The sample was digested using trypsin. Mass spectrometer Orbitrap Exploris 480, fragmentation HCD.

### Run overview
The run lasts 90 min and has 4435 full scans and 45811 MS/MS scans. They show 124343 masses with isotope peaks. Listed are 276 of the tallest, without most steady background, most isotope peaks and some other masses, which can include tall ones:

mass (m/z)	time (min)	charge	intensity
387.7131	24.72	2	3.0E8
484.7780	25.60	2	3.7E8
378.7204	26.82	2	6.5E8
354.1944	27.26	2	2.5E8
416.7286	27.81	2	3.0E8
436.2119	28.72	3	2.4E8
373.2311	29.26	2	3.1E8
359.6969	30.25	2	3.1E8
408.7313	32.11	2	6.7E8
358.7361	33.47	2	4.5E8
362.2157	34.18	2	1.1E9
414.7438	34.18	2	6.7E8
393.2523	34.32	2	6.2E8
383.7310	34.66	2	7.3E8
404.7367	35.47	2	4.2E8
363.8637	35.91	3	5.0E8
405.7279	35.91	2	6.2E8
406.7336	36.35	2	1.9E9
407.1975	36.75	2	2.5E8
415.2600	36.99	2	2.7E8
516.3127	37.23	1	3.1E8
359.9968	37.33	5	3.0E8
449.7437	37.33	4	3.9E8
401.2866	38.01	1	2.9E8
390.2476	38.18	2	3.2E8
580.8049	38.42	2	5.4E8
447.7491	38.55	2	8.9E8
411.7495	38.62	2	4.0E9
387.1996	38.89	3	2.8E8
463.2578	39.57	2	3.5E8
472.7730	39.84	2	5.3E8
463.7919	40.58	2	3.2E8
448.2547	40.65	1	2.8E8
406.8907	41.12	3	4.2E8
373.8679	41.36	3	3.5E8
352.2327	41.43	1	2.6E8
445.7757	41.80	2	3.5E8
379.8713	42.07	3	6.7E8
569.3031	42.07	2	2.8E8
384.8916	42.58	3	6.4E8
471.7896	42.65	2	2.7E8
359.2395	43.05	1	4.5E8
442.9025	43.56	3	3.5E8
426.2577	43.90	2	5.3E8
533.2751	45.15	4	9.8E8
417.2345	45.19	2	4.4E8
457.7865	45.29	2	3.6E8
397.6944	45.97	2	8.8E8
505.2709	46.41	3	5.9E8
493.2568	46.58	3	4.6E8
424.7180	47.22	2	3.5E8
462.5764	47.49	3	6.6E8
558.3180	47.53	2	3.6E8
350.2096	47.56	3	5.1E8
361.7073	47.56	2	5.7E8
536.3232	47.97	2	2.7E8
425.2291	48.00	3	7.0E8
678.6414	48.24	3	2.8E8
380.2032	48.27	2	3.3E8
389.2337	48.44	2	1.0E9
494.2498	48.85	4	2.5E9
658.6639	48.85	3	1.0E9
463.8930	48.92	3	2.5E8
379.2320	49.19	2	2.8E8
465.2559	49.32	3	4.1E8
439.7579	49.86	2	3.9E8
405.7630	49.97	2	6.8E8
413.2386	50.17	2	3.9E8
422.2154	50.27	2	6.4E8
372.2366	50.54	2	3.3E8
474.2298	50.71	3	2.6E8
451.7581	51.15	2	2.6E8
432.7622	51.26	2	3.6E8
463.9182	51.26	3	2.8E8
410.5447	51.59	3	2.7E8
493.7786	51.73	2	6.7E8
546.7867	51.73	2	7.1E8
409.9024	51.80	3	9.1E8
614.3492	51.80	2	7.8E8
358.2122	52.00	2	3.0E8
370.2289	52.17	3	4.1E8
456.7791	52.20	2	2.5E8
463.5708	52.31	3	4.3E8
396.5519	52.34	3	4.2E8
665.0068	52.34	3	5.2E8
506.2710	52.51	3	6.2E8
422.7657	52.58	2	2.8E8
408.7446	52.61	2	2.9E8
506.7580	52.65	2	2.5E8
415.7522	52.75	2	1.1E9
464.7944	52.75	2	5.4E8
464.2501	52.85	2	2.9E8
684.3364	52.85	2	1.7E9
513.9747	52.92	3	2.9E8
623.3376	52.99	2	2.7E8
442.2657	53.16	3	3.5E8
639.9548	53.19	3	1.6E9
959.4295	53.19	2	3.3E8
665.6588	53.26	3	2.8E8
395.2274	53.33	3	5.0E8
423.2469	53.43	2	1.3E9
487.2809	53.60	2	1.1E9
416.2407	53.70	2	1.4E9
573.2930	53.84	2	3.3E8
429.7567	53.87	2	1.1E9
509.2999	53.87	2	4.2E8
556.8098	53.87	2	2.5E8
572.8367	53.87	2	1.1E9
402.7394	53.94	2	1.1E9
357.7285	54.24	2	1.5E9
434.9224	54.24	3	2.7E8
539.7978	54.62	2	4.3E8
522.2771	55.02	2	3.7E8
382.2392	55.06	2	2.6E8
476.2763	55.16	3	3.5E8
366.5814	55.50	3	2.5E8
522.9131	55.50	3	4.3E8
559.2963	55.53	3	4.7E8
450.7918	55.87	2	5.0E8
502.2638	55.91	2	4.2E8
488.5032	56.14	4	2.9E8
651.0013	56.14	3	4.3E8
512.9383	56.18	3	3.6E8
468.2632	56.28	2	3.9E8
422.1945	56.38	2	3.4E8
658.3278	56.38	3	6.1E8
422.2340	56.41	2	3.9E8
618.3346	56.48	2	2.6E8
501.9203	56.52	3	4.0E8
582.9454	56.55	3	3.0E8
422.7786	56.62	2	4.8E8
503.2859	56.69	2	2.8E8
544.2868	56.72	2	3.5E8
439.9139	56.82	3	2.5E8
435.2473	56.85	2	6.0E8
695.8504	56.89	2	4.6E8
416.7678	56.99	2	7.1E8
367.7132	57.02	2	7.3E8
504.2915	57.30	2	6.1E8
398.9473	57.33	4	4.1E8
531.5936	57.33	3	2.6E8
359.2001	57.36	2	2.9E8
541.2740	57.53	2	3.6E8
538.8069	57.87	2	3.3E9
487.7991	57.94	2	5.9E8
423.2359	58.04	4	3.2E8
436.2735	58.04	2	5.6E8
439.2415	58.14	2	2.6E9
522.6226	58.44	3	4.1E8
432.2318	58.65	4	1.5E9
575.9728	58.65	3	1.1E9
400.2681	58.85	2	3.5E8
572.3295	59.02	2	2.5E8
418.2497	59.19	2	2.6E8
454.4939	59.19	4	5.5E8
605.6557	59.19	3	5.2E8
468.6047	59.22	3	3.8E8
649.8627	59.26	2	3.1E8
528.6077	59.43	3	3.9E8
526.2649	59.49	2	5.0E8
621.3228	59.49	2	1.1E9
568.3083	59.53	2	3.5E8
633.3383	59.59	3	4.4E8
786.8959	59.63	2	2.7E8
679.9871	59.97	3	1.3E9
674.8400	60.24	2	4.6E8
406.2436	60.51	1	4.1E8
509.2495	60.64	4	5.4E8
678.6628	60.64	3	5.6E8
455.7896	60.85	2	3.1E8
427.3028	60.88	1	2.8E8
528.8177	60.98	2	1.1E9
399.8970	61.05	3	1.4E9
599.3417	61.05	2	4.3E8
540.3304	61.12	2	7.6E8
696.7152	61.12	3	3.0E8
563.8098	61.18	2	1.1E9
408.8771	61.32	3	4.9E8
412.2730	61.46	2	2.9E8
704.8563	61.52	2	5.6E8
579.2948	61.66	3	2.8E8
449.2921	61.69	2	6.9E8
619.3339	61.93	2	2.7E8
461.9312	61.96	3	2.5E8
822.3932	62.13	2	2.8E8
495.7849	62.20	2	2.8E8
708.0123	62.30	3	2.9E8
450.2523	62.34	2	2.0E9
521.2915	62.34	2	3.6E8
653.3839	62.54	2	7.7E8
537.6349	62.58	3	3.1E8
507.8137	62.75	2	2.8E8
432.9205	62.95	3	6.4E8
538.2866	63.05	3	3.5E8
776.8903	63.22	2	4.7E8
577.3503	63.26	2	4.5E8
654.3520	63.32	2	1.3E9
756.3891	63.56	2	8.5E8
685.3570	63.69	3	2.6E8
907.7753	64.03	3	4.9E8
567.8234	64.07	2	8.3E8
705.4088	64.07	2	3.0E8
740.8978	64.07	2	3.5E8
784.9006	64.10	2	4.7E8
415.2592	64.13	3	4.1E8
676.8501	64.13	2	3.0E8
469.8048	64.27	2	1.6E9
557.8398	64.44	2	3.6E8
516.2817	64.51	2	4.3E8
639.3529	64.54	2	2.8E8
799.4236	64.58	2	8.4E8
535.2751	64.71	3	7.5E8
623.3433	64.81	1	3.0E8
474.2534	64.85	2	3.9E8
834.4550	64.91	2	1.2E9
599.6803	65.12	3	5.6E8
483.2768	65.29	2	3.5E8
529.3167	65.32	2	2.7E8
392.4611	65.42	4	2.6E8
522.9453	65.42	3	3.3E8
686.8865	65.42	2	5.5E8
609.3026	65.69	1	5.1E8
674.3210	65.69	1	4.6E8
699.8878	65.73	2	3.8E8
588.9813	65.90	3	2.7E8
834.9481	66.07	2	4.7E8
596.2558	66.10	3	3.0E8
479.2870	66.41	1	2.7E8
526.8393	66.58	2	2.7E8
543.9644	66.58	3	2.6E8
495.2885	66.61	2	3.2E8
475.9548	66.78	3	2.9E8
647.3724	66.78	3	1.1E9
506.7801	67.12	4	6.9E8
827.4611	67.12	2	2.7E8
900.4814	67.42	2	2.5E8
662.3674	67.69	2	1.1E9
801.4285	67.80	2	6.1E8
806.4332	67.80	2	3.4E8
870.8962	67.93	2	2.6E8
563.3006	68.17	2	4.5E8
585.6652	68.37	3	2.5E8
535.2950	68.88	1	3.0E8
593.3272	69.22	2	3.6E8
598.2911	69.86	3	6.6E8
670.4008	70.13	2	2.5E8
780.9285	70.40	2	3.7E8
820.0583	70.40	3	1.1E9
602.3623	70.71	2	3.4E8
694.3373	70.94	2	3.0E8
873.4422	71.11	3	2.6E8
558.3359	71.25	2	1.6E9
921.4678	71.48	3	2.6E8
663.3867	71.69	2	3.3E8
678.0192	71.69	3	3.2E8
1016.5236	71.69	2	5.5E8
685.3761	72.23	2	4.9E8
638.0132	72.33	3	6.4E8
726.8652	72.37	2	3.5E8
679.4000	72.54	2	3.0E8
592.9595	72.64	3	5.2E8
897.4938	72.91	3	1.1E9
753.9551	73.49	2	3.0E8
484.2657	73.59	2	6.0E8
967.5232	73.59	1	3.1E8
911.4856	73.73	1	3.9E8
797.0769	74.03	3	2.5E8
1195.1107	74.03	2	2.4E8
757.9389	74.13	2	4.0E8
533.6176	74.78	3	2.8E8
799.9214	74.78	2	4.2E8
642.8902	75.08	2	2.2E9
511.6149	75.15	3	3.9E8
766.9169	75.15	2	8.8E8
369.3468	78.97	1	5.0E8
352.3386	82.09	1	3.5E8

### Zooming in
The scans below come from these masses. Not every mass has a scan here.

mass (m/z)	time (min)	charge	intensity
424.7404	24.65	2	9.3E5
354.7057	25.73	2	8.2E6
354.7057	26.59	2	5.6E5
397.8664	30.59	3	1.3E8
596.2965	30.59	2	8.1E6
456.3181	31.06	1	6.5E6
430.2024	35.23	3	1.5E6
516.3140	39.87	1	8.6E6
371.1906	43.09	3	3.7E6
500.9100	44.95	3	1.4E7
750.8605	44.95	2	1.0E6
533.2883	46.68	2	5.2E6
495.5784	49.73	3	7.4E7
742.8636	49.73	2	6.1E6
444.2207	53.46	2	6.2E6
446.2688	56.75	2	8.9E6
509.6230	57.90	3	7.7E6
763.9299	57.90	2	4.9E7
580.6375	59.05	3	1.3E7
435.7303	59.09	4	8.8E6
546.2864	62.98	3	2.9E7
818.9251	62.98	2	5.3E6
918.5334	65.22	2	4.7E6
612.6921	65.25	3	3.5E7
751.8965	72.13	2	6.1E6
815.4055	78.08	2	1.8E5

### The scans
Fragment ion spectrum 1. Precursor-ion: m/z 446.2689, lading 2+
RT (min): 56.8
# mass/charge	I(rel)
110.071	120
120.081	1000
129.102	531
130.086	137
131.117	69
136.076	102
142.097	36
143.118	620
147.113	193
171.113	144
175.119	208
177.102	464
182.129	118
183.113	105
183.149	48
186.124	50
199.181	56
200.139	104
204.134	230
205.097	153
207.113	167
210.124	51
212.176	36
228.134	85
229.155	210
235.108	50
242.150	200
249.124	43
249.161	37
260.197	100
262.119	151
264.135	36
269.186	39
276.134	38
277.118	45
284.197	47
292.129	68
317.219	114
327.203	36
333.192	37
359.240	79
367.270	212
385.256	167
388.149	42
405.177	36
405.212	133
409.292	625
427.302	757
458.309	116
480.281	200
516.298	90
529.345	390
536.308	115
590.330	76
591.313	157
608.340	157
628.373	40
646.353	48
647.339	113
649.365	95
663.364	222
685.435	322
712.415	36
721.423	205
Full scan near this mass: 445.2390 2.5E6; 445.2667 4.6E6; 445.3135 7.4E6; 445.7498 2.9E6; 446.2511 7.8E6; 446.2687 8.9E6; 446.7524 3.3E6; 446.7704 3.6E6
Best candidate: GLIQYIGK (strong)
Annotated peaks: y1 +K at 147.113 | y2 +G at 204.134 | y3 +I at 317.219 | y4 +Y at 480.281 | y5 +Q at 608.340 | y6 +I at 721.423 | b2 +GL at 171.113 | b3 +I at 284.197 | y1-H2O at 129.102 | y1-NH3 at 130.086 | y2-H2O at 186.124 | y5-NH3 at 591.313 | a2 at 143.118 | int(IQY) at 405.212 | immonium Y at 136.076

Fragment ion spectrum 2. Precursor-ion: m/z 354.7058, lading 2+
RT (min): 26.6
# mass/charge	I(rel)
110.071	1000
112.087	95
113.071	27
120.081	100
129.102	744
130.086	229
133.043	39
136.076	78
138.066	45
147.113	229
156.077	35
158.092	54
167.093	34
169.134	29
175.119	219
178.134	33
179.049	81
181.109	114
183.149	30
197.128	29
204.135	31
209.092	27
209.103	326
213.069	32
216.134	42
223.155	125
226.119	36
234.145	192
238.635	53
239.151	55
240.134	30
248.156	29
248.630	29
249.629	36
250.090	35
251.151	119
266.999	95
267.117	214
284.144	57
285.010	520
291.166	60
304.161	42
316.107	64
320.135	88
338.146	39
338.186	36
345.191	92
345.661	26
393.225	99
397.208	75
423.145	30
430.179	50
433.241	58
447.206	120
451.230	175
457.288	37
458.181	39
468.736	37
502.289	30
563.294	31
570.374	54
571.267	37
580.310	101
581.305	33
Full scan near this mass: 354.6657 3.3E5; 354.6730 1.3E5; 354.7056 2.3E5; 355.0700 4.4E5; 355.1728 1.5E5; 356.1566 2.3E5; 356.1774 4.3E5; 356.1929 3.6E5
Best candidate: KFAASGK (moderate)
Annotated peaks: y1 +K at 147.113 | y2 +G at 204.135 | y3 +S at 291.166 | y5 +AA at 433.241 | y6 +F at 580.310 | y1-H2O at 129.102 | y1-NH3 at 130.086 | immonium F at 120.081

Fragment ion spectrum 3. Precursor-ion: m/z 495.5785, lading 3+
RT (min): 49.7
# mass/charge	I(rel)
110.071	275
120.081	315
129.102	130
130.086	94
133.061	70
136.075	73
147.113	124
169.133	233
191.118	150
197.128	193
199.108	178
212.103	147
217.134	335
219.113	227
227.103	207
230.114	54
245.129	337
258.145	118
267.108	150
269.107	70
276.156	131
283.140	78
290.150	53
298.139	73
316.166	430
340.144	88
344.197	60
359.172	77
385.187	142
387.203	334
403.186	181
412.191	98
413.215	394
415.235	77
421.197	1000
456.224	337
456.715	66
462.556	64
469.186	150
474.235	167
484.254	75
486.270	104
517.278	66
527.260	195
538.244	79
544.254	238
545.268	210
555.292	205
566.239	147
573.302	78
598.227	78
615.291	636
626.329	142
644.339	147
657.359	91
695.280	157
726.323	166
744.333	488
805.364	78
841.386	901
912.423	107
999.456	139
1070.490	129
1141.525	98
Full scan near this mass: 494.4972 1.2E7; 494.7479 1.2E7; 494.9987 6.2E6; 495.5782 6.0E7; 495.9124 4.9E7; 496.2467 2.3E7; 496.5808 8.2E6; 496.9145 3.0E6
Best candidate: VPFAASAPEAMHEK (very strong)
Annotated peaks: y1 +K at 147.113 | y2 +E at 276.156 | y3 +H at 413.215 | y4 +M at 544.254 | y5 +A at 615.291 | y6 +E at 744.333 | y7 +P at 841.386 | y7²⁺ at 421.197 | y8 +A at 912.423 | y8²⁺ at 456.715 | y9 +S at 999.456 | y10 +A at 1070.490 | y11 +A at 1141.525 | y13³⁺ +PF at 462.556 | b2 +VP at 197.128 | b3 +F at 344.197 | b4 +A at 415.235 | b5 +A at 486.270 | b6 +S at 573.302 | b7 +A at 644.339 | y1-H2O at 129.102 | y1-NH3 at 130.086 | y2-H2O at 258.145 | y6-H2O at 726.323 | y7-H2O²⁺ at 412.191 | b6-H2O at 555.292 | b7-H2O at 626.329 | a2 at 169.133 | int(FA-CO) at 191.118 | int(PE-CO) at 199.108 | int(AAS-H2O) at 212.103 | int(PF-CO) at 217.134 | int(FA) at 219.113 | int(PE) at 227.103 | int(AAS) at 230.114 | int(PF) at 245.129 | int(HE) at 267.108 | int(MH) at 269.107 | int(FAA) at 290.150 | int(APE) at 298.139 | int(PFA) at 316.166 | int(AMH) at 340.144 | int(PFAA) at 387.203 | int(EAMH) at 469.186 | int(PFAAS) at 474.235 | int(PFAASA) at 545.268 | int(PEAMH) at 566.239 | int(PEAMHE) at 695.280 | immonium H at 110.071 | immonium F at 120.081

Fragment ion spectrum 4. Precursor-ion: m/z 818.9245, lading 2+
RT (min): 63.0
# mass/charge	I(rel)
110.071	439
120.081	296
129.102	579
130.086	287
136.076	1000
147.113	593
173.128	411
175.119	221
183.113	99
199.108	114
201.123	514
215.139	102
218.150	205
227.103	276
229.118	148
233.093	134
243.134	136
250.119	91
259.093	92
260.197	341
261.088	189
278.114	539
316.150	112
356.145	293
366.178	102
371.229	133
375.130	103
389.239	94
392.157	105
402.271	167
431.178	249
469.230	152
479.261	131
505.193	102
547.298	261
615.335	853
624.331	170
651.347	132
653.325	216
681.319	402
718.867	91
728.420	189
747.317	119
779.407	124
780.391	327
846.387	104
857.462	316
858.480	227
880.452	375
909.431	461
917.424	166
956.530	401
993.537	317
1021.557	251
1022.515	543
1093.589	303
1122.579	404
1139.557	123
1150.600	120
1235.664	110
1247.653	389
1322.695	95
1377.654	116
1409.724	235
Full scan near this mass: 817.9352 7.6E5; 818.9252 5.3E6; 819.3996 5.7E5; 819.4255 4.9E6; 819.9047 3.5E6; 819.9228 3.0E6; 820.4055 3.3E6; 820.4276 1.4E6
Best candidate: SLN[+0.9840]DLHVEIPEELK (very strong)
Annotated peaks: y1 +K at 147.113 | y2 +L at 260.197 | y3 +E at 389.239 | y5 +PE at 615.335 | y6 +I at 728.420 | y7 +E at 857.462 | y8 +V at 956.530 | y9 +H at 1093.589 | y9²⁺ at 547.298 | y12²⁺ +N[+0.9840]DL at 718.867 | b2 +SL at 201.123 | b3 +N[+0.9840] at 316.150 | b4 +D at 431.178 | b6 +LH at 681.319 | b7 +V at 780.391 | b8 +E at 909.431 | b9 +I at 1022.515 | b12 +PEE at 1377.654 | y1-H2O at 129.102 | y1-NH3 at 130.086 | y3-H2O at 371.229 | b2-H2O at 183.113 | a2 at 173.128 | a6 at 653.325 | int(PE-CO) at 199.108 | int(EI-CO) at 215.139 | int(PE) at 227.103 | int(LN[+0.9840]) at 229.118 | int(EI) at 243.134 | int(EE) at 259.093 | int(PEE) at 356.145 | int(DLH) at 366.178 | int(EIPE) at 469.230 | int(LHVE) at 479.261 | immonium H at 110.071

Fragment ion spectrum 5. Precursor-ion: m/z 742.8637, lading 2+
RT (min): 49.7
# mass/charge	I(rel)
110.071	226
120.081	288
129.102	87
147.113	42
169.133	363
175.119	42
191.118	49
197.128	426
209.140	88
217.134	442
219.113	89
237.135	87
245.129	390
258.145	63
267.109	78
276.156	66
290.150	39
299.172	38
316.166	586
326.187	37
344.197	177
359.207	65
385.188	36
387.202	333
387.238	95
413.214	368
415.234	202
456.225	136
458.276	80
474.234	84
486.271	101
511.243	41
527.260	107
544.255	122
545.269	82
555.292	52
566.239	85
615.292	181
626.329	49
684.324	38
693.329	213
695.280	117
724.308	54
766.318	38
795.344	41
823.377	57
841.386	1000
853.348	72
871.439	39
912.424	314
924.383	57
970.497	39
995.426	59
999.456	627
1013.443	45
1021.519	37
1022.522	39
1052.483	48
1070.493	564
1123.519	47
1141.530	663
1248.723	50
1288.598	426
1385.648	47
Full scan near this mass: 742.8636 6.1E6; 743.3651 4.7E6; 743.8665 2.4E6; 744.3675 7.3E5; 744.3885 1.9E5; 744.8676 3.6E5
Same neutral mass as scan 3, at another charge and at about the same time. The peaks in common include scan 3's y3, y4, y5, y7, y8, y9, y10 and y11.
Best candidate: VPFAASAPEAMHEK (very strong)
Annotated peaks: y1 +K at 147.113 | y2 +E at 276.156 | y3 +H at 413.214 | y4 +M at 544.255 | y5 +A at 615.292 | y7 +PE at 841.386 | y8 +A at 912.424 | y9 +S at 999.456 | y10 +A at 1070.493 | y11 +A at 1141.530 | y12 +F at 1288.598 | y13 +P at 1385.648 | y13²⁺ at 693.329 | b2 +VP at 197.128 | b3 +F at 344.197 | b4 +A at 415.234 | b5 +A at 486.271 | y1-H2O at 129.102 | y2-H2O at 258.145 | y7-H2O at 823.377 | y10-H2O at 1052.483 | y11-H2O at 1123.519 | y13-H2O²⁺ at 684.324 | b3-H2O at 326.187 | b6-H2O at 555.292 | b7-H2O at 626.329 | a2 at 169.133 | a4 at 387.238 | a5 at 458.276 | int(FA-CO) at 191.118 | int(PF-CO) at 217.134 | int(FA) at 219.113 | int(PF) at 245.129 | int(HE) at 267.109 | int(FAA) at 290.150 | int(PFA) at 316.166 | int(PFAA) at 387.202 | int(PFAAS) at 474.234 | int(PFAASA) at 545.269 | int(PEAMH) at 566.239 | int(PEAMHE) at 695.280 | immonium H at 110.071 | immonium F at 120.081

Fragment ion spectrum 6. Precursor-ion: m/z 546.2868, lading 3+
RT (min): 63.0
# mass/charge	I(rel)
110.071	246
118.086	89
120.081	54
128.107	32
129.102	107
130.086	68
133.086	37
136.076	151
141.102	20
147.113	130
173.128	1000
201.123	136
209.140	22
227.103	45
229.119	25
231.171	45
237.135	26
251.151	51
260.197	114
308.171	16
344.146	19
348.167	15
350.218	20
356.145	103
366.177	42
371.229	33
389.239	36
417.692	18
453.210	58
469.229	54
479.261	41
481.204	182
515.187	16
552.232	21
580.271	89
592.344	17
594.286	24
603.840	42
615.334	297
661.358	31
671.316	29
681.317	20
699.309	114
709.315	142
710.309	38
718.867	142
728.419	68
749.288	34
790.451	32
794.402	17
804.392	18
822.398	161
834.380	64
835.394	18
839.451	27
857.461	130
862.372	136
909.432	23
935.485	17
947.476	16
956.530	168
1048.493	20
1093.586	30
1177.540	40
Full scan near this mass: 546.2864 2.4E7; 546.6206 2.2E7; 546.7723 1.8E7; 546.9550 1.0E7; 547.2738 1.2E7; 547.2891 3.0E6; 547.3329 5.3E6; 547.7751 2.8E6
Same neutral mass as scan 4, in a different charge state and at about the same time. Shared peaks include that scan's y2, y3, y5, y6, y7, y8, y9 and y12²⁺.
Best candidate: SLN[+0.9840]DLHVEIPEELK (very strong)
Annotated peaks: y1 +K at 147.113 | y2 +L at 260.197 | y3 +E at 389.239 | y5 +PE at 615.334 | y5²⁺ at 308.171 | y6 +I at 728.419 | y7 +E at 857.461 | y8 +V at 956.530 | y9 +H at 1093.586 | y10²⁺ +L at 603.840 | y11²⁺ +D at 661.358 | y12²⁺ +N[+0.9840] at 718.867 | b2 +SL at 201.123 | b6 at 681.317 | b8 +VE at 909.432 | y1-H2O at 129.102 | y1-NH3 at 130.086 | y3-H2O at 371.229 | y7-H2O at 839.451 | a2 at 173.128 | int(HV-CO) at 209.140 | int(PE) at 227.103 | int(LN[+0.9840]) at 229.119 | int(HV) at 237.135 | int(LH) at 251.151 | int(LN[+0.9840]D) at 344.146 | int(LHV) at 350.218 | int(PEE) at 356.145 | int(DLH) at 366.177 | int(EIPE) at 469.229 | int(LHVE) at 479.261 | int(N[+0.9840]DLH) at 481.204 | immonium H at 110.071

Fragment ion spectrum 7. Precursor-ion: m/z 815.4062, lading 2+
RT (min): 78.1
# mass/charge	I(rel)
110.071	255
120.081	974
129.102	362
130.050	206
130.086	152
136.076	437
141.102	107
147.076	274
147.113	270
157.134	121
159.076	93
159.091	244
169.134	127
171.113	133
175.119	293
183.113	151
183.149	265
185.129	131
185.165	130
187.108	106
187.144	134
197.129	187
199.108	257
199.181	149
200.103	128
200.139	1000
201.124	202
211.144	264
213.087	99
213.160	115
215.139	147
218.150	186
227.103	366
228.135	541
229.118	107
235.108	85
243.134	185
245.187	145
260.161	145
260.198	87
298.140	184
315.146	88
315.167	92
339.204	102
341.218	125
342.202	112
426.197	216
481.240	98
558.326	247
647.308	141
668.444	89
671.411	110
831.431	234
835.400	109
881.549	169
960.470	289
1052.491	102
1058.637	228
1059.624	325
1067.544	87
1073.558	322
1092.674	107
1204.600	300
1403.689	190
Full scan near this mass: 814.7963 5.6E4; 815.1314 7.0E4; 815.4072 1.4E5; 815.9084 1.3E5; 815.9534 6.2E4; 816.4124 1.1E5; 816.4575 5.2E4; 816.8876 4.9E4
Best candidate: PEAQMLEAIMFGHR (strong)
Annotated peaks: y1 +R at 175.119 | y5 at 647.308 | y7 +AI at 831.431 | y8 +E at 960.470 | y9 +L at 1073.558 | y10 +M at 1204.600 | y12 +AQ at 1403.689 | b2 +PE at 227.103 | b3 +A at 298.140 | b4 +Q at 426.197 | a2 at 199.108 | immonium H at 110.071 | immonium F at 120.081

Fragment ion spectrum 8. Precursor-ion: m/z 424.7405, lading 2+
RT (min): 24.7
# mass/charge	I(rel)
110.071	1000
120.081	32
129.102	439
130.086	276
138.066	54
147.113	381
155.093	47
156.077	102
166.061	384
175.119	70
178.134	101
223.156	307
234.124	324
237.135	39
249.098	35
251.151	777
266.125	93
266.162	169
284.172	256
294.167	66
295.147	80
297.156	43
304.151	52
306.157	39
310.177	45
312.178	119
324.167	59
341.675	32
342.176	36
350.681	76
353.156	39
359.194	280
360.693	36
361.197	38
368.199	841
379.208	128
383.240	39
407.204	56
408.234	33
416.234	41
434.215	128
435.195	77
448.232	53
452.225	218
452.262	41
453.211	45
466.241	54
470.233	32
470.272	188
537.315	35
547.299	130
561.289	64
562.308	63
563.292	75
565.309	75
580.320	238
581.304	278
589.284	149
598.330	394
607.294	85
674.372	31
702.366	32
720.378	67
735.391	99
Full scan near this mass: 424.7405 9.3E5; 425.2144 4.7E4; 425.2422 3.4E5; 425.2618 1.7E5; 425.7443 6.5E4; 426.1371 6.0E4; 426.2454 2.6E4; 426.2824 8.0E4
Best candidate: LHQSVHK (very strong)
Annotated peaks: y1 +K at 147.113 | y2 +H at 284.172 | y3 +V at 383.240 | y4 +S at 470.272 | y5 +Q at 598.330 | y6 +H at 735.391 | y6²⁺ at 368.199 | b2 +LH at 251.151 | b3 +Q at 379.208 | b4 +S at 466.241 | b5 +V at 565.309 | b6 +H at 702.366 | y1-H2O at 129.102 | y1-NH3 at 130.086 | y2-H2O at 266.162 | y4-H2O at 452.262 | y5-H2O at 580.320 | y5-NH3 at 581.304 | y6-H2O²⁺ at 359.194 | b3-H2O at 361.197 | b4-H2O at 448.232 | b5-H2O at 547.299 | a2 at 223.156 | a5 at 537.315 | a6 at 674.372 | int(VH) at 237.135 | int(HQ) at 266.125 | int(SVH-H2O) at 306.157 | int(SVH) at 324.167 | int(HQS) at 353.156 | int(HQSV) at 452.225 | immonium H at 110.071

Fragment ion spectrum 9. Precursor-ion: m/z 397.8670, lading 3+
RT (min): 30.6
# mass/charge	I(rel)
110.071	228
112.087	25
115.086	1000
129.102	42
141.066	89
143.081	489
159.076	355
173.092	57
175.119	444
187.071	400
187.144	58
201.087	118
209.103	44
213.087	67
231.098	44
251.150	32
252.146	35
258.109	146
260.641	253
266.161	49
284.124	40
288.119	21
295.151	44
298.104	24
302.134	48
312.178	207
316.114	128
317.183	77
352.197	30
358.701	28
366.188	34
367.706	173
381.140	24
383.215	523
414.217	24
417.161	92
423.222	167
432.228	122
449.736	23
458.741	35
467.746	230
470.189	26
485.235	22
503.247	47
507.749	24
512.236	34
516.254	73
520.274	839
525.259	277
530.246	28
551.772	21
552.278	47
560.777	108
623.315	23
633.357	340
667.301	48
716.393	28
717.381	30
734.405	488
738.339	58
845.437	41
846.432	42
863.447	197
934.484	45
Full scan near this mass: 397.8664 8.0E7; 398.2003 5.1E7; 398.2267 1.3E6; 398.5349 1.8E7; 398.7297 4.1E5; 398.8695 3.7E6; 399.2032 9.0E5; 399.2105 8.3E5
Best candidate: AADAETLHAHR (very strong)
Annotated peaks: y1 +R at 175.119 | y2 +H at 312.178 | y3 +A at 383.215 | y4 +H at 520.274 | y4²⁺ at 260.641 | y5 +L at 633.357 | y5²⁺ at 317.183 | y6 +T at 734.405 | y6²⁺ at 367.706 | y7 +E at 863.447 | y7²⁺ at 432.228 | y8 +A at 934.484 | y8²⁺ at 467.746 | y9²⁺ +D at 525.259 | y10²⁺ +A at 560.777 | b2 +AA at 143.081 | b3 +D at 258.109 | y2-NH3 at 295.151 | y3-NH3 at 366.188 | y4-NH3 at 503.247 | y6-H2O at 716.393 | y6-NH3 at 717.381 | y6-H2O²⁺ at 358.701 | y7-H2O at 845.437 | y7-H2O²⁺ at 423.222 | y8-H2O²⁺ at 458.741 | y9-H2O²⁺ at 516.254 | y10-H2O²⁺ at 551.772 | a2 at 115.086 | int(AD-CO) at 159.076 | int(AE-CO) at 173.092 | int(AD) at 187.071 | int(AE) at 201.087 | int(HA) at 209.103 | int(ET-H2O) at 213.087 | int(ET) at 231.098 | int(LH) at 251.150 | int(AET-H2O) at 284.124 | int(DAE-H2O) at 298.104 | int(AET) at 302.134 | int(DAE) at 316.114 | int(TLH) at 352.197 | int(DAET) at 417.161 | immonium H at 110.071 | immonium R-NH3 at 112.087

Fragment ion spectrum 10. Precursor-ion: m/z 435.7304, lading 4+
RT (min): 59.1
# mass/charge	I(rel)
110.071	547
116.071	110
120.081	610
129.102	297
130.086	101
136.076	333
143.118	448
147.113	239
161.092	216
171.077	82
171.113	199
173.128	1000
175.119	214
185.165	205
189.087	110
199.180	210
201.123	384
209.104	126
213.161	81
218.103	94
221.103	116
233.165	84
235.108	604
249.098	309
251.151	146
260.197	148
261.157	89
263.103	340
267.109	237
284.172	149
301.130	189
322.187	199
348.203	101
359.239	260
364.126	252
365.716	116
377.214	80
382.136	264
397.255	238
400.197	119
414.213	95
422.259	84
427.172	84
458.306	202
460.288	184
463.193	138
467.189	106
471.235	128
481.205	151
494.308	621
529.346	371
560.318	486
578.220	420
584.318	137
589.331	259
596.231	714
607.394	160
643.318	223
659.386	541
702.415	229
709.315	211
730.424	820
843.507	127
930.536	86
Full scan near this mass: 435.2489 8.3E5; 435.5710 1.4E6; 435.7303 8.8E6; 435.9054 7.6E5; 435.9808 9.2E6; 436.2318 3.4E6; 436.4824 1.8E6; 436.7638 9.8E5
Best candidate: EHDVDITSLAVYHLK (very strong)
Annotated peaks: y1 +K at 147.113 | y2 +L at 260.197 | y3 +H at 397.255 | y4 +Y at 560.318 | y5 +V at 659.386 | y6 +A at 730.424 | y6²⁺ at 365.716 | y7 +L at 843.507 | y7²⁺ at 422.259 | y8 +S at 930.536 | b2 +EH at 267.109 | b3 +D at 382.136 | b4 +V at 481.205 | b5 +D at 596.231 | b6 +I at 709.315 | y1-H2O at 129.102 | y1-NH3 at 130.086 | b2-H2O at 249.098 | b3-H2O at 364.126 | b4-H2O at 463.193 | b5-H2O at 578.220 | int(AV-CO) at 143.118 | int(TS-CO) at 161.092 | int(TS-H2O) at 171.077 | int(AV) at 171.113 | int(SL-CO) at 173.128 | int(TS) at 189.087 | int(SL) at 201.123 | int(HL) at 251.151 | int(YH) at 301.130 | int(VYH) at 400.197 | int(YHL) at 414.213 | int(HDVD) at 467.189 | int(AVYH) at 471.235 | immonium H at 110.071 | immonium Y at 136.076

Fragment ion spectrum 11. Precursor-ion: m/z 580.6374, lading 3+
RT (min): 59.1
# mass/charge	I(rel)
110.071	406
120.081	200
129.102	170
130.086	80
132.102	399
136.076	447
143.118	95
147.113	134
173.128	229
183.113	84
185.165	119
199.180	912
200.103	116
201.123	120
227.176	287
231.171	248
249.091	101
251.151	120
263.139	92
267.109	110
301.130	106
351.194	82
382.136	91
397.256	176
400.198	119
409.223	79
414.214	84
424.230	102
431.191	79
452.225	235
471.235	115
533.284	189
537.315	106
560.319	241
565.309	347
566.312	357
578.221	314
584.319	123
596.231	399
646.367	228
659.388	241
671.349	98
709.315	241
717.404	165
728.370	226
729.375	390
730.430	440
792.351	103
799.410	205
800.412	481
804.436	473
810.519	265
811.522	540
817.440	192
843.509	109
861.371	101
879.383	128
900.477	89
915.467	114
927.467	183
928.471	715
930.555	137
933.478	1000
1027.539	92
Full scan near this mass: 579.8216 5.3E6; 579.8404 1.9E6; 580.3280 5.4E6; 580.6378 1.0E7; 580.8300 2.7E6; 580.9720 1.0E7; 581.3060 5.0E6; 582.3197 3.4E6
Same neutral mass as scan 10, at another charge and at about the same time. The peaks in common include that scan's b5, b6, y1, y3, y4, y5, y6 and y7.
Best candidate: EHDVDITSLAVYHLK (very strong)
Annotated peaks: y1 +K at 147.113 | y3 +HL at 397.256 | y4 +Y at 560.319 | y5 +V at 659.388 | y6 +A at 730.430 | y7 +L at 843.509 | b2 +EH at 267.109 | b3 +D at 382.136 | b5 +VD at 596.231 | b6 +I at 709.315 | y1-H2O at 129.102 | y1-NH3 at 130.086 | b5-H2O at 578.221 | b7-H2O at 792.351 | b8-H2O at 879.383 | int(VYH) at 400.198 | int(YHL) at 414.214 | int(AVYH) at 471.235 | immonium H at 110.071 | immonium Y at 136.076

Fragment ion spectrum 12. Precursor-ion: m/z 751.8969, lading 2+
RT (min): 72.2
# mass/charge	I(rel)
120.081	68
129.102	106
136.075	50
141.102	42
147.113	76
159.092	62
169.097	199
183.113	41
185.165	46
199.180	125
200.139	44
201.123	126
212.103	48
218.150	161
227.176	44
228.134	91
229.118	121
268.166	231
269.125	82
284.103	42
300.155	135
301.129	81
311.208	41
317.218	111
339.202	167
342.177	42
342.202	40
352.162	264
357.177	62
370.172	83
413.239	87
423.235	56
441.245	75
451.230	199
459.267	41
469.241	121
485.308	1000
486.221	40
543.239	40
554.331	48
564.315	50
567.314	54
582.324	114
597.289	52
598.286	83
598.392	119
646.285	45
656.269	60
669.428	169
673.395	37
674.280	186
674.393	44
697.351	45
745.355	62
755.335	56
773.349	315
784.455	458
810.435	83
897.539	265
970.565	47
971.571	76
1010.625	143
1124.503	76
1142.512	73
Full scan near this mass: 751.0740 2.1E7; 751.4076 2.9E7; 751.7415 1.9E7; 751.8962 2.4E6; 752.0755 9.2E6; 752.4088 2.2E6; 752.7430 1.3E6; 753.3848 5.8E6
Best candidate: no reliable match
Some peaks fit a peptide that may have been co-isolated: AGVEEGMVPGGGTVLIDAIPAVAK (3+, m/z 751.07): y1 at 147.113 | y2 at 218.150 | b3 at 228.134 | y3 at 317.218 | b4 at 357.177 | y5 at 485.308 | b5 at 486.221 | b6 at 543.239 | y6 at 598.392 | y7 at 669.428 | b7 at 674.280 | b8 at 773.349 | y8 at 784.455 | y9 at 897.539 | y10 at 1010.625 | b13 at 1142.512

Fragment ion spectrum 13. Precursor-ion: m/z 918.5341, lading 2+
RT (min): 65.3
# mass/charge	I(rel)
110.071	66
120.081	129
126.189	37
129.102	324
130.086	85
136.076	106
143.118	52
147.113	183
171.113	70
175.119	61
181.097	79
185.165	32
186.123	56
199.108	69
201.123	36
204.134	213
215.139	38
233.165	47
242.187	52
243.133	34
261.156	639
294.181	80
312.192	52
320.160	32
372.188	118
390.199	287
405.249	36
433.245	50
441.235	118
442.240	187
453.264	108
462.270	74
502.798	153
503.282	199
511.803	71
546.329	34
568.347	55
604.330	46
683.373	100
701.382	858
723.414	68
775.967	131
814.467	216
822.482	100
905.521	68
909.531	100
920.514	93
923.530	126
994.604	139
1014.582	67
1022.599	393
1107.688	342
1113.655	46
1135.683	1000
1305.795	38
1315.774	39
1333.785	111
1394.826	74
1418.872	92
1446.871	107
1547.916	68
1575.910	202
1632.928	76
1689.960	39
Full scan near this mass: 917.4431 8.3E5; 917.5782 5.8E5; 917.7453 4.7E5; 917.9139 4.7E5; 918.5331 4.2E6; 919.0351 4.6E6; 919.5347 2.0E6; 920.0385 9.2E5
Best candidate: GIDRPAIVTVLPTLEGGK (very strong)
Annotated peaks: y1 +K at 147.113 | y2 +G at 204.134 | y3 +G at 261.156 | y4 +E at 390.199 | y5 +L at 503.282 | y6 +T at 604.330 | y7 +P at 701.382 | y8 +L at 814.467 | y10 +TV at 1014.582 | y11 +V at 1113.655 | y14 +PAI at 1394.826 | y15²⁺ +R at 775.967 | b2 +GI at 171.113 | b4 +DR at 442.240 | b7 +PAI at 723.414 | b8 +V at 822.482 | b9 +T at 923.530 | b9²⁺ at 462.270 | b10 +V at 1022.599 | b10²⁺ at 511.803 | b11 +L at 1135.683 | b11²⁺ at 568.347 | b13 +PT at 1333.785 | b14 +L at 1446.871 | b15 +E at 1575.910 | b16 +G at 1632.928 | b17 +G at 1689.960 | y1-H2O at 129.102 | y1-NH3 at 130.086 | y2-H2O at 186.123 | y4-H2O at 372.188 | y7-H2O at 683.373 | b9-H2O at 905.521 | b9-H2O²⁺ at 453.264 | b10-H2O²⁺ at 502.798 | b13-H2O at 1315.774 | a2 at 143.118 | a10 at 994.604 | a11 at 1107.688 | a13 at 1305.795 | a14 at 1418.872 | a15 at 1547.916 | parent-H2O²⁺ at 909.531 | int(PT-H2O) at 181.097 | int(PT) at 199.108 | int(VT) at 201.123 | int(TL) at 215.139 | int(LE) at 243.133 | int(LPT-H2O) at 294.181 | int(LPT) at 312.192 | int(PTLE) at 441.235

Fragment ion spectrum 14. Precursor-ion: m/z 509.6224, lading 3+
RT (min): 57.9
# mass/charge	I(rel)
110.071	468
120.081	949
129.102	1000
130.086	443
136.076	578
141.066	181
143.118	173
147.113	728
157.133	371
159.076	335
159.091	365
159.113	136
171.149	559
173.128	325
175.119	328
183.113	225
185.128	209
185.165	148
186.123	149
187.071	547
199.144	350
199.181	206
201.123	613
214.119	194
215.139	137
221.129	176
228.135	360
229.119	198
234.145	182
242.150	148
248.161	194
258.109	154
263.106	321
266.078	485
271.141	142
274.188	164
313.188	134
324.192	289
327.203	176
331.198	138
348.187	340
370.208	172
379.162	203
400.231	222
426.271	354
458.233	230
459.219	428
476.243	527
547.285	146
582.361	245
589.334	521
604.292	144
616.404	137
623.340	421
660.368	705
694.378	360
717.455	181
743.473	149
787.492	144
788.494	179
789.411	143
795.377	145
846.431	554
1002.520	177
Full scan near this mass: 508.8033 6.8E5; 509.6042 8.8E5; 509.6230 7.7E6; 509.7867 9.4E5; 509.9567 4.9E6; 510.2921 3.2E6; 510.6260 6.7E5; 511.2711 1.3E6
Best candidate: VVINVGVGEAIQNSK (very strong)
Annotated peaks: y1 +K at 147.113 | y2 +S at 234.145 | y3 +N at 348.187 | y4 +Q at 476.243 | y5 +I at 589.334 | y6 +A at 660.368 | y7 +E at 789.411 | y8 +G at 846.431 | y10 +GV at 1002.520 | b2 +VV at 199.144 | b4 +IN at 426.271 | b6 +VG at 582.361 | y1-H2O at 129.102 | y1-NH3 at 130.086 | y4-H2O at 458.233 | y4-NH3 at 459.219 | a2 at 171.149 | int(GVG) at 214.119 | int(GEA) at 258.109 | int(NVG) at 271.141 | int(AIQ) at 313.188 | int(VIN) at 327.203 | int(NVGV) at 370.208

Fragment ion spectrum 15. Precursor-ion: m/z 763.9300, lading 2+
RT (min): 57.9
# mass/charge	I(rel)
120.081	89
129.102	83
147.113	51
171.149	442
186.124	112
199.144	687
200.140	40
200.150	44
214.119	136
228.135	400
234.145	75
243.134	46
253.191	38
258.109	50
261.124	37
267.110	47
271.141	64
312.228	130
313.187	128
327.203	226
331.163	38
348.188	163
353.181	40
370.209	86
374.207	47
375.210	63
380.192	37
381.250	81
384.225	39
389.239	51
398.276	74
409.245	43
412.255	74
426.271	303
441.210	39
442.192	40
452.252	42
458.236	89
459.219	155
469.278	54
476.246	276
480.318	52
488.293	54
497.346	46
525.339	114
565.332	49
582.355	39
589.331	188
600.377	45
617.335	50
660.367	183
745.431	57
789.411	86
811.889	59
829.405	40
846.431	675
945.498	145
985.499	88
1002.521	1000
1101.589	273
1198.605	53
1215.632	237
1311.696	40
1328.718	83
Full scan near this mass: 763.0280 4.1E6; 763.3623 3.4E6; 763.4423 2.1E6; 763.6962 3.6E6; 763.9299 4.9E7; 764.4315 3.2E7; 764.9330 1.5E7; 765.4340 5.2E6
The same neutral mass as scan 14, in a different charge state and at about the same time. Shared peaks include that scan's y2, y3, y4, y5, y6, y7, y8 and y10.
Best candidate: VVINVGVGEAIQNSK (very strong)
Annotated peaks: y1 +K at 147.113 | y2 +S at 234.145 | y3 +N at 348.188 | y4 +Q at 476.246 | y5 +I at 589.331 | y6 +A at 660.367 | y7 +E at 789.411 | y8 +G at 846.431 | y9 +V at 945.498 | y10 +G at 1002.521 | y11 +V at 1101.589 | y12 +N at 1215.632 | y13 +I at 1328.718 | b2 +VV at 199.144 | b3 +I at 312.228 | b4 +N at 426.271 | b5 +V at 525.339 | b6 +G at 582.355 | y1-H2O at 129.102 | y3-NH3 at 331.163 | y4-H2O at 458.236 | y4-NH3 at 459.219 | y8-NH3 at 829.405 | y10-NH3 at 985.499 | y12-NH3 at 1198.605 | y13-NH3 at 1311.696 | b4-NH3 at 409.245 | b6-NH3 at 565.332 | a2 at 171.149 | a4 at 398.276 | a5 at 497.346 | int(NV-CO) at 186.124 | int(IN-CO) at 200.140 | int(NV) at 214.119 | int(IN) at 228.135 | int(GEA) at 258.109 | int(NVG) at 271.141 | int(AIQ) at 313.187 | int(VIN) at 327.203 | int(NVGV) at 370.209 | int(INVG) at 384.225 | b2 iso1 at 200.150

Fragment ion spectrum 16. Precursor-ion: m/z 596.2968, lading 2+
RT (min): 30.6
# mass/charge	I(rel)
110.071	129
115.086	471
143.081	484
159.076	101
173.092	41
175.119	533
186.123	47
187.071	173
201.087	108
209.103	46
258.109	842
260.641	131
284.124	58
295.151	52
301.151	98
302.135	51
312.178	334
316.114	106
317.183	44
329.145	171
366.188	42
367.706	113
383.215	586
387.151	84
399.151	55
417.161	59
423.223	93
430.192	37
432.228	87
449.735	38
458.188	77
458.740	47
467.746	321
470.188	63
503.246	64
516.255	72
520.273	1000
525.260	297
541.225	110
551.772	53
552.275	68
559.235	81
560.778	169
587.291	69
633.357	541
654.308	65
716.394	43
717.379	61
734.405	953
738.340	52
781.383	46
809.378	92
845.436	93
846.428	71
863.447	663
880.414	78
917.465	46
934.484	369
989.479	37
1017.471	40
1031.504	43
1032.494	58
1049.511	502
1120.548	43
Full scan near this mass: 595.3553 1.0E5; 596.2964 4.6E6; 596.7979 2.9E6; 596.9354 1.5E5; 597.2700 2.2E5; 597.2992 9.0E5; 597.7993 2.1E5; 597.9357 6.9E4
The same neutral mass as scan 9, in a different charge state and at about the same time. Shared peaks include scan 9's y6, y6²⁺, y7, y7²⁺, y8, y8²⁺, y9²⁺ and y10²⁺.
Best candidate: AADAETLHAHR (very strong)
Annotated peaks: y1 +R at 175.119 | y2 +H at 312.178 | y3 +A at 383.215 | y4 +H at 520.273 | y5 +L at 633.357 | y5²⁺ at 317.183 | y6 +T at 734.405 | y6²⁺ at 367.706 | y7 +E at 863.447 | y7²⁺ at 432.228 | y8 +A at 934.484 | y8²⁺ at 467.746 | y9 +D at 1049.511 | y9²⁺ at 525.260 | y10 +A at 1120.548 | y10²⁺ at 560.778 | b2 +AA at 143.081 | b3 +D at 258.109 | b4 +A at 329.145 | b5 +E at 458.188 | b6 +T at 559.235 | b8 +LH at 809.378 | b9 +A at 880.414 | b10 +H at 1017.471 | y2-NH3 at 295.151 | y3-NH3 at 366.188 | y4-NH3 at 503.246 | y6-H2O at 716.394 | y6-NH3 at 717.379 | y7-H2O at 845.436 | y7-NH3 at 846.428 | y7-H2O²⁺ at 423.223 | y8-NH3 at 917.465 | y8-H2O²⁺ at 458.740 | y9-H2O at 1031.504 | y9-NH3 at 1032.494 | y9-H2O²⁺ at 516.255 | y10-H2O²⁺ at 551.772 | b6-H2O at 541.225 | b7-H2O at 654.308 | a2 at 115.086 | a4 at 301.151 | a5 at 430.192 | a8 at 781.383 | a10 at 989.479 | parent-H2O²⁺ at 587.291 | int(AD-CO) at 159.076 | int(AE-CO) at 173.092 | int(AD) at 187.071 | int(AE) at 201.087 | int(HA) at 209.103 | int(AET-H2O) at 284.124 | int(AET) at 302.135 | int(DAE) at 316.114 | int(ADAE) at 387.151 | int(DAET) at 417.161 | immonium H at 110.071 | y10-H2O²⁺ iso1 at 552.275

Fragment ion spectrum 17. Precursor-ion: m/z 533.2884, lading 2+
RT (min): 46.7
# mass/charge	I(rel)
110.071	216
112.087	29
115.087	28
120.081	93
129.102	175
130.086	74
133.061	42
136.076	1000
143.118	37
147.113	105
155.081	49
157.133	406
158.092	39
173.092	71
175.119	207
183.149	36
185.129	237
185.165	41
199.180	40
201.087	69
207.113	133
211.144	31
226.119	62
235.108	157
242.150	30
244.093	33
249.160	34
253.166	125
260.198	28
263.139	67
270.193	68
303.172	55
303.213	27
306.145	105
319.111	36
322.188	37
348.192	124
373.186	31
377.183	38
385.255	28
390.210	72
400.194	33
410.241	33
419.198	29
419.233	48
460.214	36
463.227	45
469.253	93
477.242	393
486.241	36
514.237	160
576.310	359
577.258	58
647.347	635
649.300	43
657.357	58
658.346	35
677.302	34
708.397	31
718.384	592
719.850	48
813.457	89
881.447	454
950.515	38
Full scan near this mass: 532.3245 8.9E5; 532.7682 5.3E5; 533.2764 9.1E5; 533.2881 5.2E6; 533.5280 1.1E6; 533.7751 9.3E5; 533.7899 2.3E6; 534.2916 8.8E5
Best candidate: ALYAAVSSGAR (very strong)
Annotated peaks: y1 +R at 175.119 | y4 +SGA at 390.210 | y5 +S at 477.242 | y6 +V at 576.310 | y7 +A at 647.347 | y8 +A at 718.384 | y9 +Y at 881.447 | b2 +AL at 185.129 | b3 +Y at 348.192 | b4 +A at 419.233 | y1-NH3 at 158.092 | y4-NH3 at 373.186 | y5-NH3 at 460.214 | a2 at 157.133 | int(YA-CO) at 207.113 | int(YA) at 235.108 | int(AAV) at 242.150 | int(YAA) at 306.145 | immonium R-NH3 at 112.087 | immonium Y at 136.076

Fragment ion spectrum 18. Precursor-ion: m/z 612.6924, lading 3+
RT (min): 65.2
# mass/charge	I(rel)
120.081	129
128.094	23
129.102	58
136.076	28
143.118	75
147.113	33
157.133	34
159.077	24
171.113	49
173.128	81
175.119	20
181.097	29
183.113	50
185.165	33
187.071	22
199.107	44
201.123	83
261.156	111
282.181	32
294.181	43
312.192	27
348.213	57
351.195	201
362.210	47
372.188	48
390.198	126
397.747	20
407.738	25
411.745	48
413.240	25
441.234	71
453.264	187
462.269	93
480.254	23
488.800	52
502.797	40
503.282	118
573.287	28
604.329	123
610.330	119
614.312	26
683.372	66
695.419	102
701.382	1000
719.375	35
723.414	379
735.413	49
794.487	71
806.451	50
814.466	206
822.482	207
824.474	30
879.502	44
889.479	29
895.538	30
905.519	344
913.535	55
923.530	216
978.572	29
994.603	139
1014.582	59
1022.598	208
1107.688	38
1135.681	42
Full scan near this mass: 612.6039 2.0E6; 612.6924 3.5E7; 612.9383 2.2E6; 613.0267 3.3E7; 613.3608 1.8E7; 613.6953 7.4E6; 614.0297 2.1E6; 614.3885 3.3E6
The same neutral mass as scan 13, in a different charge state and at about the same time. Recurring here: scan 13's y1, y3, y4, y5, y6, y7, y8 and y10.
Best candidate: GIDRPAIVTVLPTLEGGK (very strong)
Annotated peaks: y1 +K at 147.113 | y3 +GG at 261.156 | y4 +E at 390.198 | y5 +L at 503.282 | y6 +T at 604.329 | y7 +P at 701.382 | y7²⁺ at 351.195 | y8 +L at 814.466 | y8²⁺ at 407.738 | y9 +V at 913.535 | y10 +T at 1014.582 | b2 +GI at 171.113 | b6 at 610.330 | b7 +I at 723.414 | b7²⁺ at 362.210 | b8 +V at 822.482 | b8²⁺ at 411.745 | b9 +T at 923.530 | b9²⁺ at 462.269 | b10 +V at 1022.598 | b11 +L at 1135.681 | y1-H2O at 129.102 | y4-H2O at 372.188 | y7-H2O at 683.372 | y16-H2O²⁺ at 824.474 | b9-H2O at 905.519 | b9-H2O²⁺ at 453.264 | b10-H2O²⁺ at 502.797 | a2 at 143.118 | a7 at 695.419 | a8 at 794.487 | a9 at 895.538 | a10 at 994.603 | a11 at 1107.688 | int(EG-CO) at 159.077 | int(VT-CO) at 173.128 | int(PT-H2O) at 181.097 | int(VT-H2O) at 183.113 | int(EG) at 187.071 | int(PT) at 199.107 | int(VT) at 201.123 | int(PAI) at 282.181 | int(LPT-H2O) at 294.181 | int(LPT) at 312.192 | int(PTLE) at 441.234

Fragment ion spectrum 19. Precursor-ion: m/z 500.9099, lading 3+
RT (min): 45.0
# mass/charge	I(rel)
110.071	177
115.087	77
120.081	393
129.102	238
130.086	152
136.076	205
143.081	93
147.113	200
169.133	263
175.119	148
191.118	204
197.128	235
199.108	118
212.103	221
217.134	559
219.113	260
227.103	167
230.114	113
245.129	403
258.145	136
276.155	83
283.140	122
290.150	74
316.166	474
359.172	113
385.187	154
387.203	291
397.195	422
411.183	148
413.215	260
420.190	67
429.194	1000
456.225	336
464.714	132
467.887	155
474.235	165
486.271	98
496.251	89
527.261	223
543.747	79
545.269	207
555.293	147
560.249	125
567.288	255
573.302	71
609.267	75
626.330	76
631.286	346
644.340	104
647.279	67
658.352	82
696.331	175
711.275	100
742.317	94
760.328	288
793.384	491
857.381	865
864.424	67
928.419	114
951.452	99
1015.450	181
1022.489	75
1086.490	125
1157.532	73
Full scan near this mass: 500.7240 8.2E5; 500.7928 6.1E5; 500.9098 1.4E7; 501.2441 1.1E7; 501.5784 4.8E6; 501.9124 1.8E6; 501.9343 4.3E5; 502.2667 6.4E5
Compared with scan 3, the neutral mass is about 15.99 Da heavier. Recurring here: scan 3's b2, b5, b6, b7, y1, y2 and y3. Moved by the same mass, divided by the ion's charge: that scan's y4 to 560.249, y5 to 631.286, y6 to 760.328, y7 to 857.381, y7²⁺ to 429.194.
Best candidate: VPFAASAPEAM[+15.9949]HEK (very strong)
Annotated peaks: y1 +K at 147.113 | y2 +E at 276.155 | y3 +H at 413.215 | y4 +M[+15.9949] at 560.249 | y5 +A at 631.286 | y6 +E at 760.328 | y7 +P at 857.381 | y7²⁺ at 429.194 | y8 +A at 928.419 | y8²⁺ at 464.714 | y9 +S at 1015.450 | y10 +A at 1086.490 | y10²⁺ at 543.747 | y11 +A at 1157.532 | y13³⁺ +PF at 467.887 | b2 +VP at 197.128 | b5 +FAA at 486.271 | b6 +S at 573.302 | b7 +A at 644.340 | y1-H2O at 129.102 | y1-NH3 at 130.086 | y2-H2O at 258.145 | y4-CH4SO at 496.251 | y5-CH4SO at 567.288 | y6-CH4SO at 696.331 | y6-H2O at 742.317 | y7-CH4SO at 793.384 | y7-CH4SO²⁺ at 397.195 | y7-H2O²⁺ at 420.190 | y8-CH4SO at 864.424 | y9-CH4SO at 951.452 | y10-CH4SO at 1022.489 | b6-H2O at 555.293 | b7-H2O at 626.330 | a2 at 169.133 | int(AA-CO) at 115.087 | int(AA) at 143.081 | int(FA-CO) at 191.118 | int(PE-CO) at 199.108 | int(AAS-H2O) at 212.103 | int(PF-CO) at 217.134 | int(FA) at 219.113 | int(PE) at 227.103 | int(AAS) at 230.114 | int(PF) at 245.129 | int(FAA) at 290.150 | int(PFA) at 316.166 | int(PFAA) at 387.203 | int(PFAAS) at 474.235 | int(PFAASA) at 545.269 | int(PEAM[+15.9949]HE) at 711.275 | immonium H at 110.071 | immonium F at 120.081

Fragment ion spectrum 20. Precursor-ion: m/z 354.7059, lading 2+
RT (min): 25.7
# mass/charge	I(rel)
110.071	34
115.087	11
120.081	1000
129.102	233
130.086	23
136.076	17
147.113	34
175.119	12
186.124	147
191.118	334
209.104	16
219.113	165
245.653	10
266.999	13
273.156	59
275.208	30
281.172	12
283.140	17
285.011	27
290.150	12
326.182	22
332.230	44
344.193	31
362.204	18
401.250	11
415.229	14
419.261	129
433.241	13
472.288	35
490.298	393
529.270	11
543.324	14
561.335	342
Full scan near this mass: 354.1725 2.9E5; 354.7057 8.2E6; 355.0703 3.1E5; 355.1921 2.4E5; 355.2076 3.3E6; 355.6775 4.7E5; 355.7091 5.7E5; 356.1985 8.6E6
Best candidate: no reliable match

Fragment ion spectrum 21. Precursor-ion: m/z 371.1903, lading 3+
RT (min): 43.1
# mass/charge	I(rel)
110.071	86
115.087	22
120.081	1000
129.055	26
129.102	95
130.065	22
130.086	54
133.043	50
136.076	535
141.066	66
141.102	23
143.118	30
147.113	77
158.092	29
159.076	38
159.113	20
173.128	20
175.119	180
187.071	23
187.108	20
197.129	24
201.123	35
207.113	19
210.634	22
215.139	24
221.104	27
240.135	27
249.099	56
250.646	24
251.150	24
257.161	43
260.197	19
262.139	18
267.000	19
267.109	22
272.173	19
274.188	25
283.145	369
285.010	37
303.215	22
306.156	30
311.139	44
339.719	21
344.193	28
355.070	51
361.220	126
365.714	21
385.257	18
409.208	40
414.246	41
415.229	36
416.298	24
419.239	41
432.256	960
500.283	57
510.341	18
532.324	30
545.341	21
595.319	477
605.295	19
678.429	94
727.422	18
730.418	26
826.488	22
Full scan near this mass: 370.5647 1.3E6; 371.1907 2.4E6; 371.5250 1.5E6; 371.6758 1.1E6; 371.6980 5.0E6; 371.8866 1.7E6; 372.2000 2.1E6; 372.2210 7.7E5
Best candidate: ADSC[+57.0215]PAHLLK (moderate)
Annotated peaks: y1 +K at 147.113 | y2 +L at 260.197 | y4 +HL at 510.341 | y6 +PA at 678.429 | y6²⁺ at 339.719 | b2 +AD at 187.071 | y1-H2O at 129.102 | y1-NH3 at 130.086 | a2 at 159.076 | immonium H at 110.071 | immonium C(cam) at 133.043

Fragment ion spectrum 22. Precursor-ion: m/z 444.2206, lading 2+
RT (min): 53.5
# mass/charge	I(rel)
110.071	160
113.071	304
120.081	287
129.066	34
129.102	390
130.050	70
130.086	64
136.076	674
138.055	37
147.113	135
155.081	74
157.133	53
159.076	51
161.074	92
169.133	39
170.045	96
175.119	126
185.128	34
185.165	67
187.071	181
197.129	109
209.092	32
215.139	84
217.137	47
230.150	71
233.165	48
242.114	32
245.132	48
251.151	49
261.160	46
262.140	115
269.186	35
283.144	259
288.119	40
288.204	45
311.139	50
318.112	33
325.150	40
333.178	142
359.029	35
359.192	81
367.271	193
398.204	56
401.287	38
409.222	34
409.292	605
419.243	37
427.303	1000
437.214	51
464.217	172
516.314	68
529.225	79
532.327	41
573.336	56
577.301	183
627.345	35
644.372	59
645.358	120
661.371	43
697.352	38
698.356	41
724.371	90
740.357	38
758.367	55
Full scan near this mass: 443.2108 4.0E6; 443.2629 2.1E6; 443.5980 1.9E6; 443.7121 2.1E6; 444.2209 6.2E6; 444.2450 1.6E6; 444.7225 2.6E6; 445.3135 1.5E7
Best candidate: YFIMADK (strong)
Annotated peaks: y1 +K at 147.113 | y2 +D at 262.140 | y3 +A at 333.178 | y4 +M at 464.217 | y5 +I at 577.301 | y6 +F at 724.371 | b2 +YF at 311.139 | y1-H2O at 129.102 | y1-NH3 at 130.086 | a2 at 283.144 | int(MAD) at 318.112 | immonium F at 120.081 | immonium Y at 136.076

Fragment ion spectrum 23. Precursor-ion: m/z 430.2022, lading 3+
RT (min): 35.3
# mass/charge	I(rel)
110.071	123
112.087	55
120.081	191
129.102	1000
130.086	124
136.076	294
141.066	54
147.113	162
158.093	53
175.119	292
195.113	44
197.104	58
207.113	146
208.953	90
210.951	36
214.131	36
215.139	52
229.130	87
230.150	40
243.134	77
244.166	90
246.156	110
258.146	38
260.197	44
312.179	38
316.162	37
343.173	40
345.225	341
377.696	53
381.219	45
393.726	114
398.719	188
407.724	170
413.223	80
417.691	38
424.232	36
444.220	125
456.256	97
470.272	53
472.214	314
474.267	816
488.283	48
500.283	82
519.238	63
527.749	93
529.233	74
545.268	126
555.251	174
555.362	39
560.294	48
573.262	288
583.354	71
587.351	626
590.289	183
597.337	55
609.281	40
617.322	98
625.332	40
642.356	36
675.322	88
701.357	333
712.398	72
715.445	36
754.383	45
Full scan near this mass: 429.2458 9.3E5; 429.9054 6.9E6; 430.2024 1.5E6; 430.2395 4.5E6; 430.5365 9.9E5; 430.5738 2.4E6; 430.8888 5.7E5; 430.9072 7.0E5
Best candidate: AYGENHEEIAR (very strong)
Annotated peaks: y1 +R at 175.119 | y2 +A at 246.156 | y4 +EI at 488.283 | y5 +E at 617.322 | y6 +H at 754.383 | y6²⁺ at 377.696 | y9²⁺ +GEN at 527.749 | y10²⁺ +Y at 609.281 | y1-NH3 at 158.093 | y2-NH3 at 229.130 | y4-H2O at 470.272 | y9-NH3²⁺ at 519.238 | a2 at 207.113 | immonium H at 110.071 | immonium R-NH3 at 112.087 | immonium Y at 136.076

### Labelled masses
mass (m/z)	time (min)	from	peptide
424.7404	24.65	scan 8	LHQSVHK
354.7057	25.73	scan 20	unassigned
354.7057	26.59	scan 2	KFAASGK (uncertain)
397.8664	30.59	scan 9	AADAETLHAHR
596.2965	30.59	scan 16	AADAETLHAHR
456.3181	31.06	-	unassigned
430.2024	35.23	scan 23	AYGENHEEIAR
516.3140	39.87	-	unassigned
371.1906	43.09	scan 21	ADSC[+57.0215]PAHLLK (uncertain)
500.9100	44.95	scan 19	VPFAASAPEAM[+15.9949]HEK
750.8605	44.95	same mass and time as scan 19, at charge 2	VPFAASAPEAM[+15.9949]HEK
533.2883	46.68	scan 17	ALYAAVSSGAR
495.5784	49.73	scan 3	VPFAASAPEAMHEK
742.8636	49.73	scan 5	VPFAASAPEAMHEK
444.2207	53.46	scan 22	YFIMADK
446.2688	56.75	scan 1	GLIQYIGK
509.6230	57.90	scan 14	VVINVGVGEAIQNSK
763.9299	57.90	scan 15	VVINVGVGEAIQNSK
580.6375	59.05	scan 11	EHDVDITSLAVYHLK
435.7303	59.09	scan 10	EHDVDITSLAVYHLK
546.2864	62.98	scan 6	SLN[+0.9840]DLHVEIPEELK
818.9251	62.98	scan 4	SLN[+0.9840]DLHVEIPEELK
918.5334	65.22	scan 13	GIDRPAIVTVLPTLEGGK
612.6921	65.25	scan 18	GIDRPAIVTVLPTLEGGK
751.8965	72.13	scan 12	unassigned
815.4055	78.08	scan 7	PEAQMLEAIMFGHR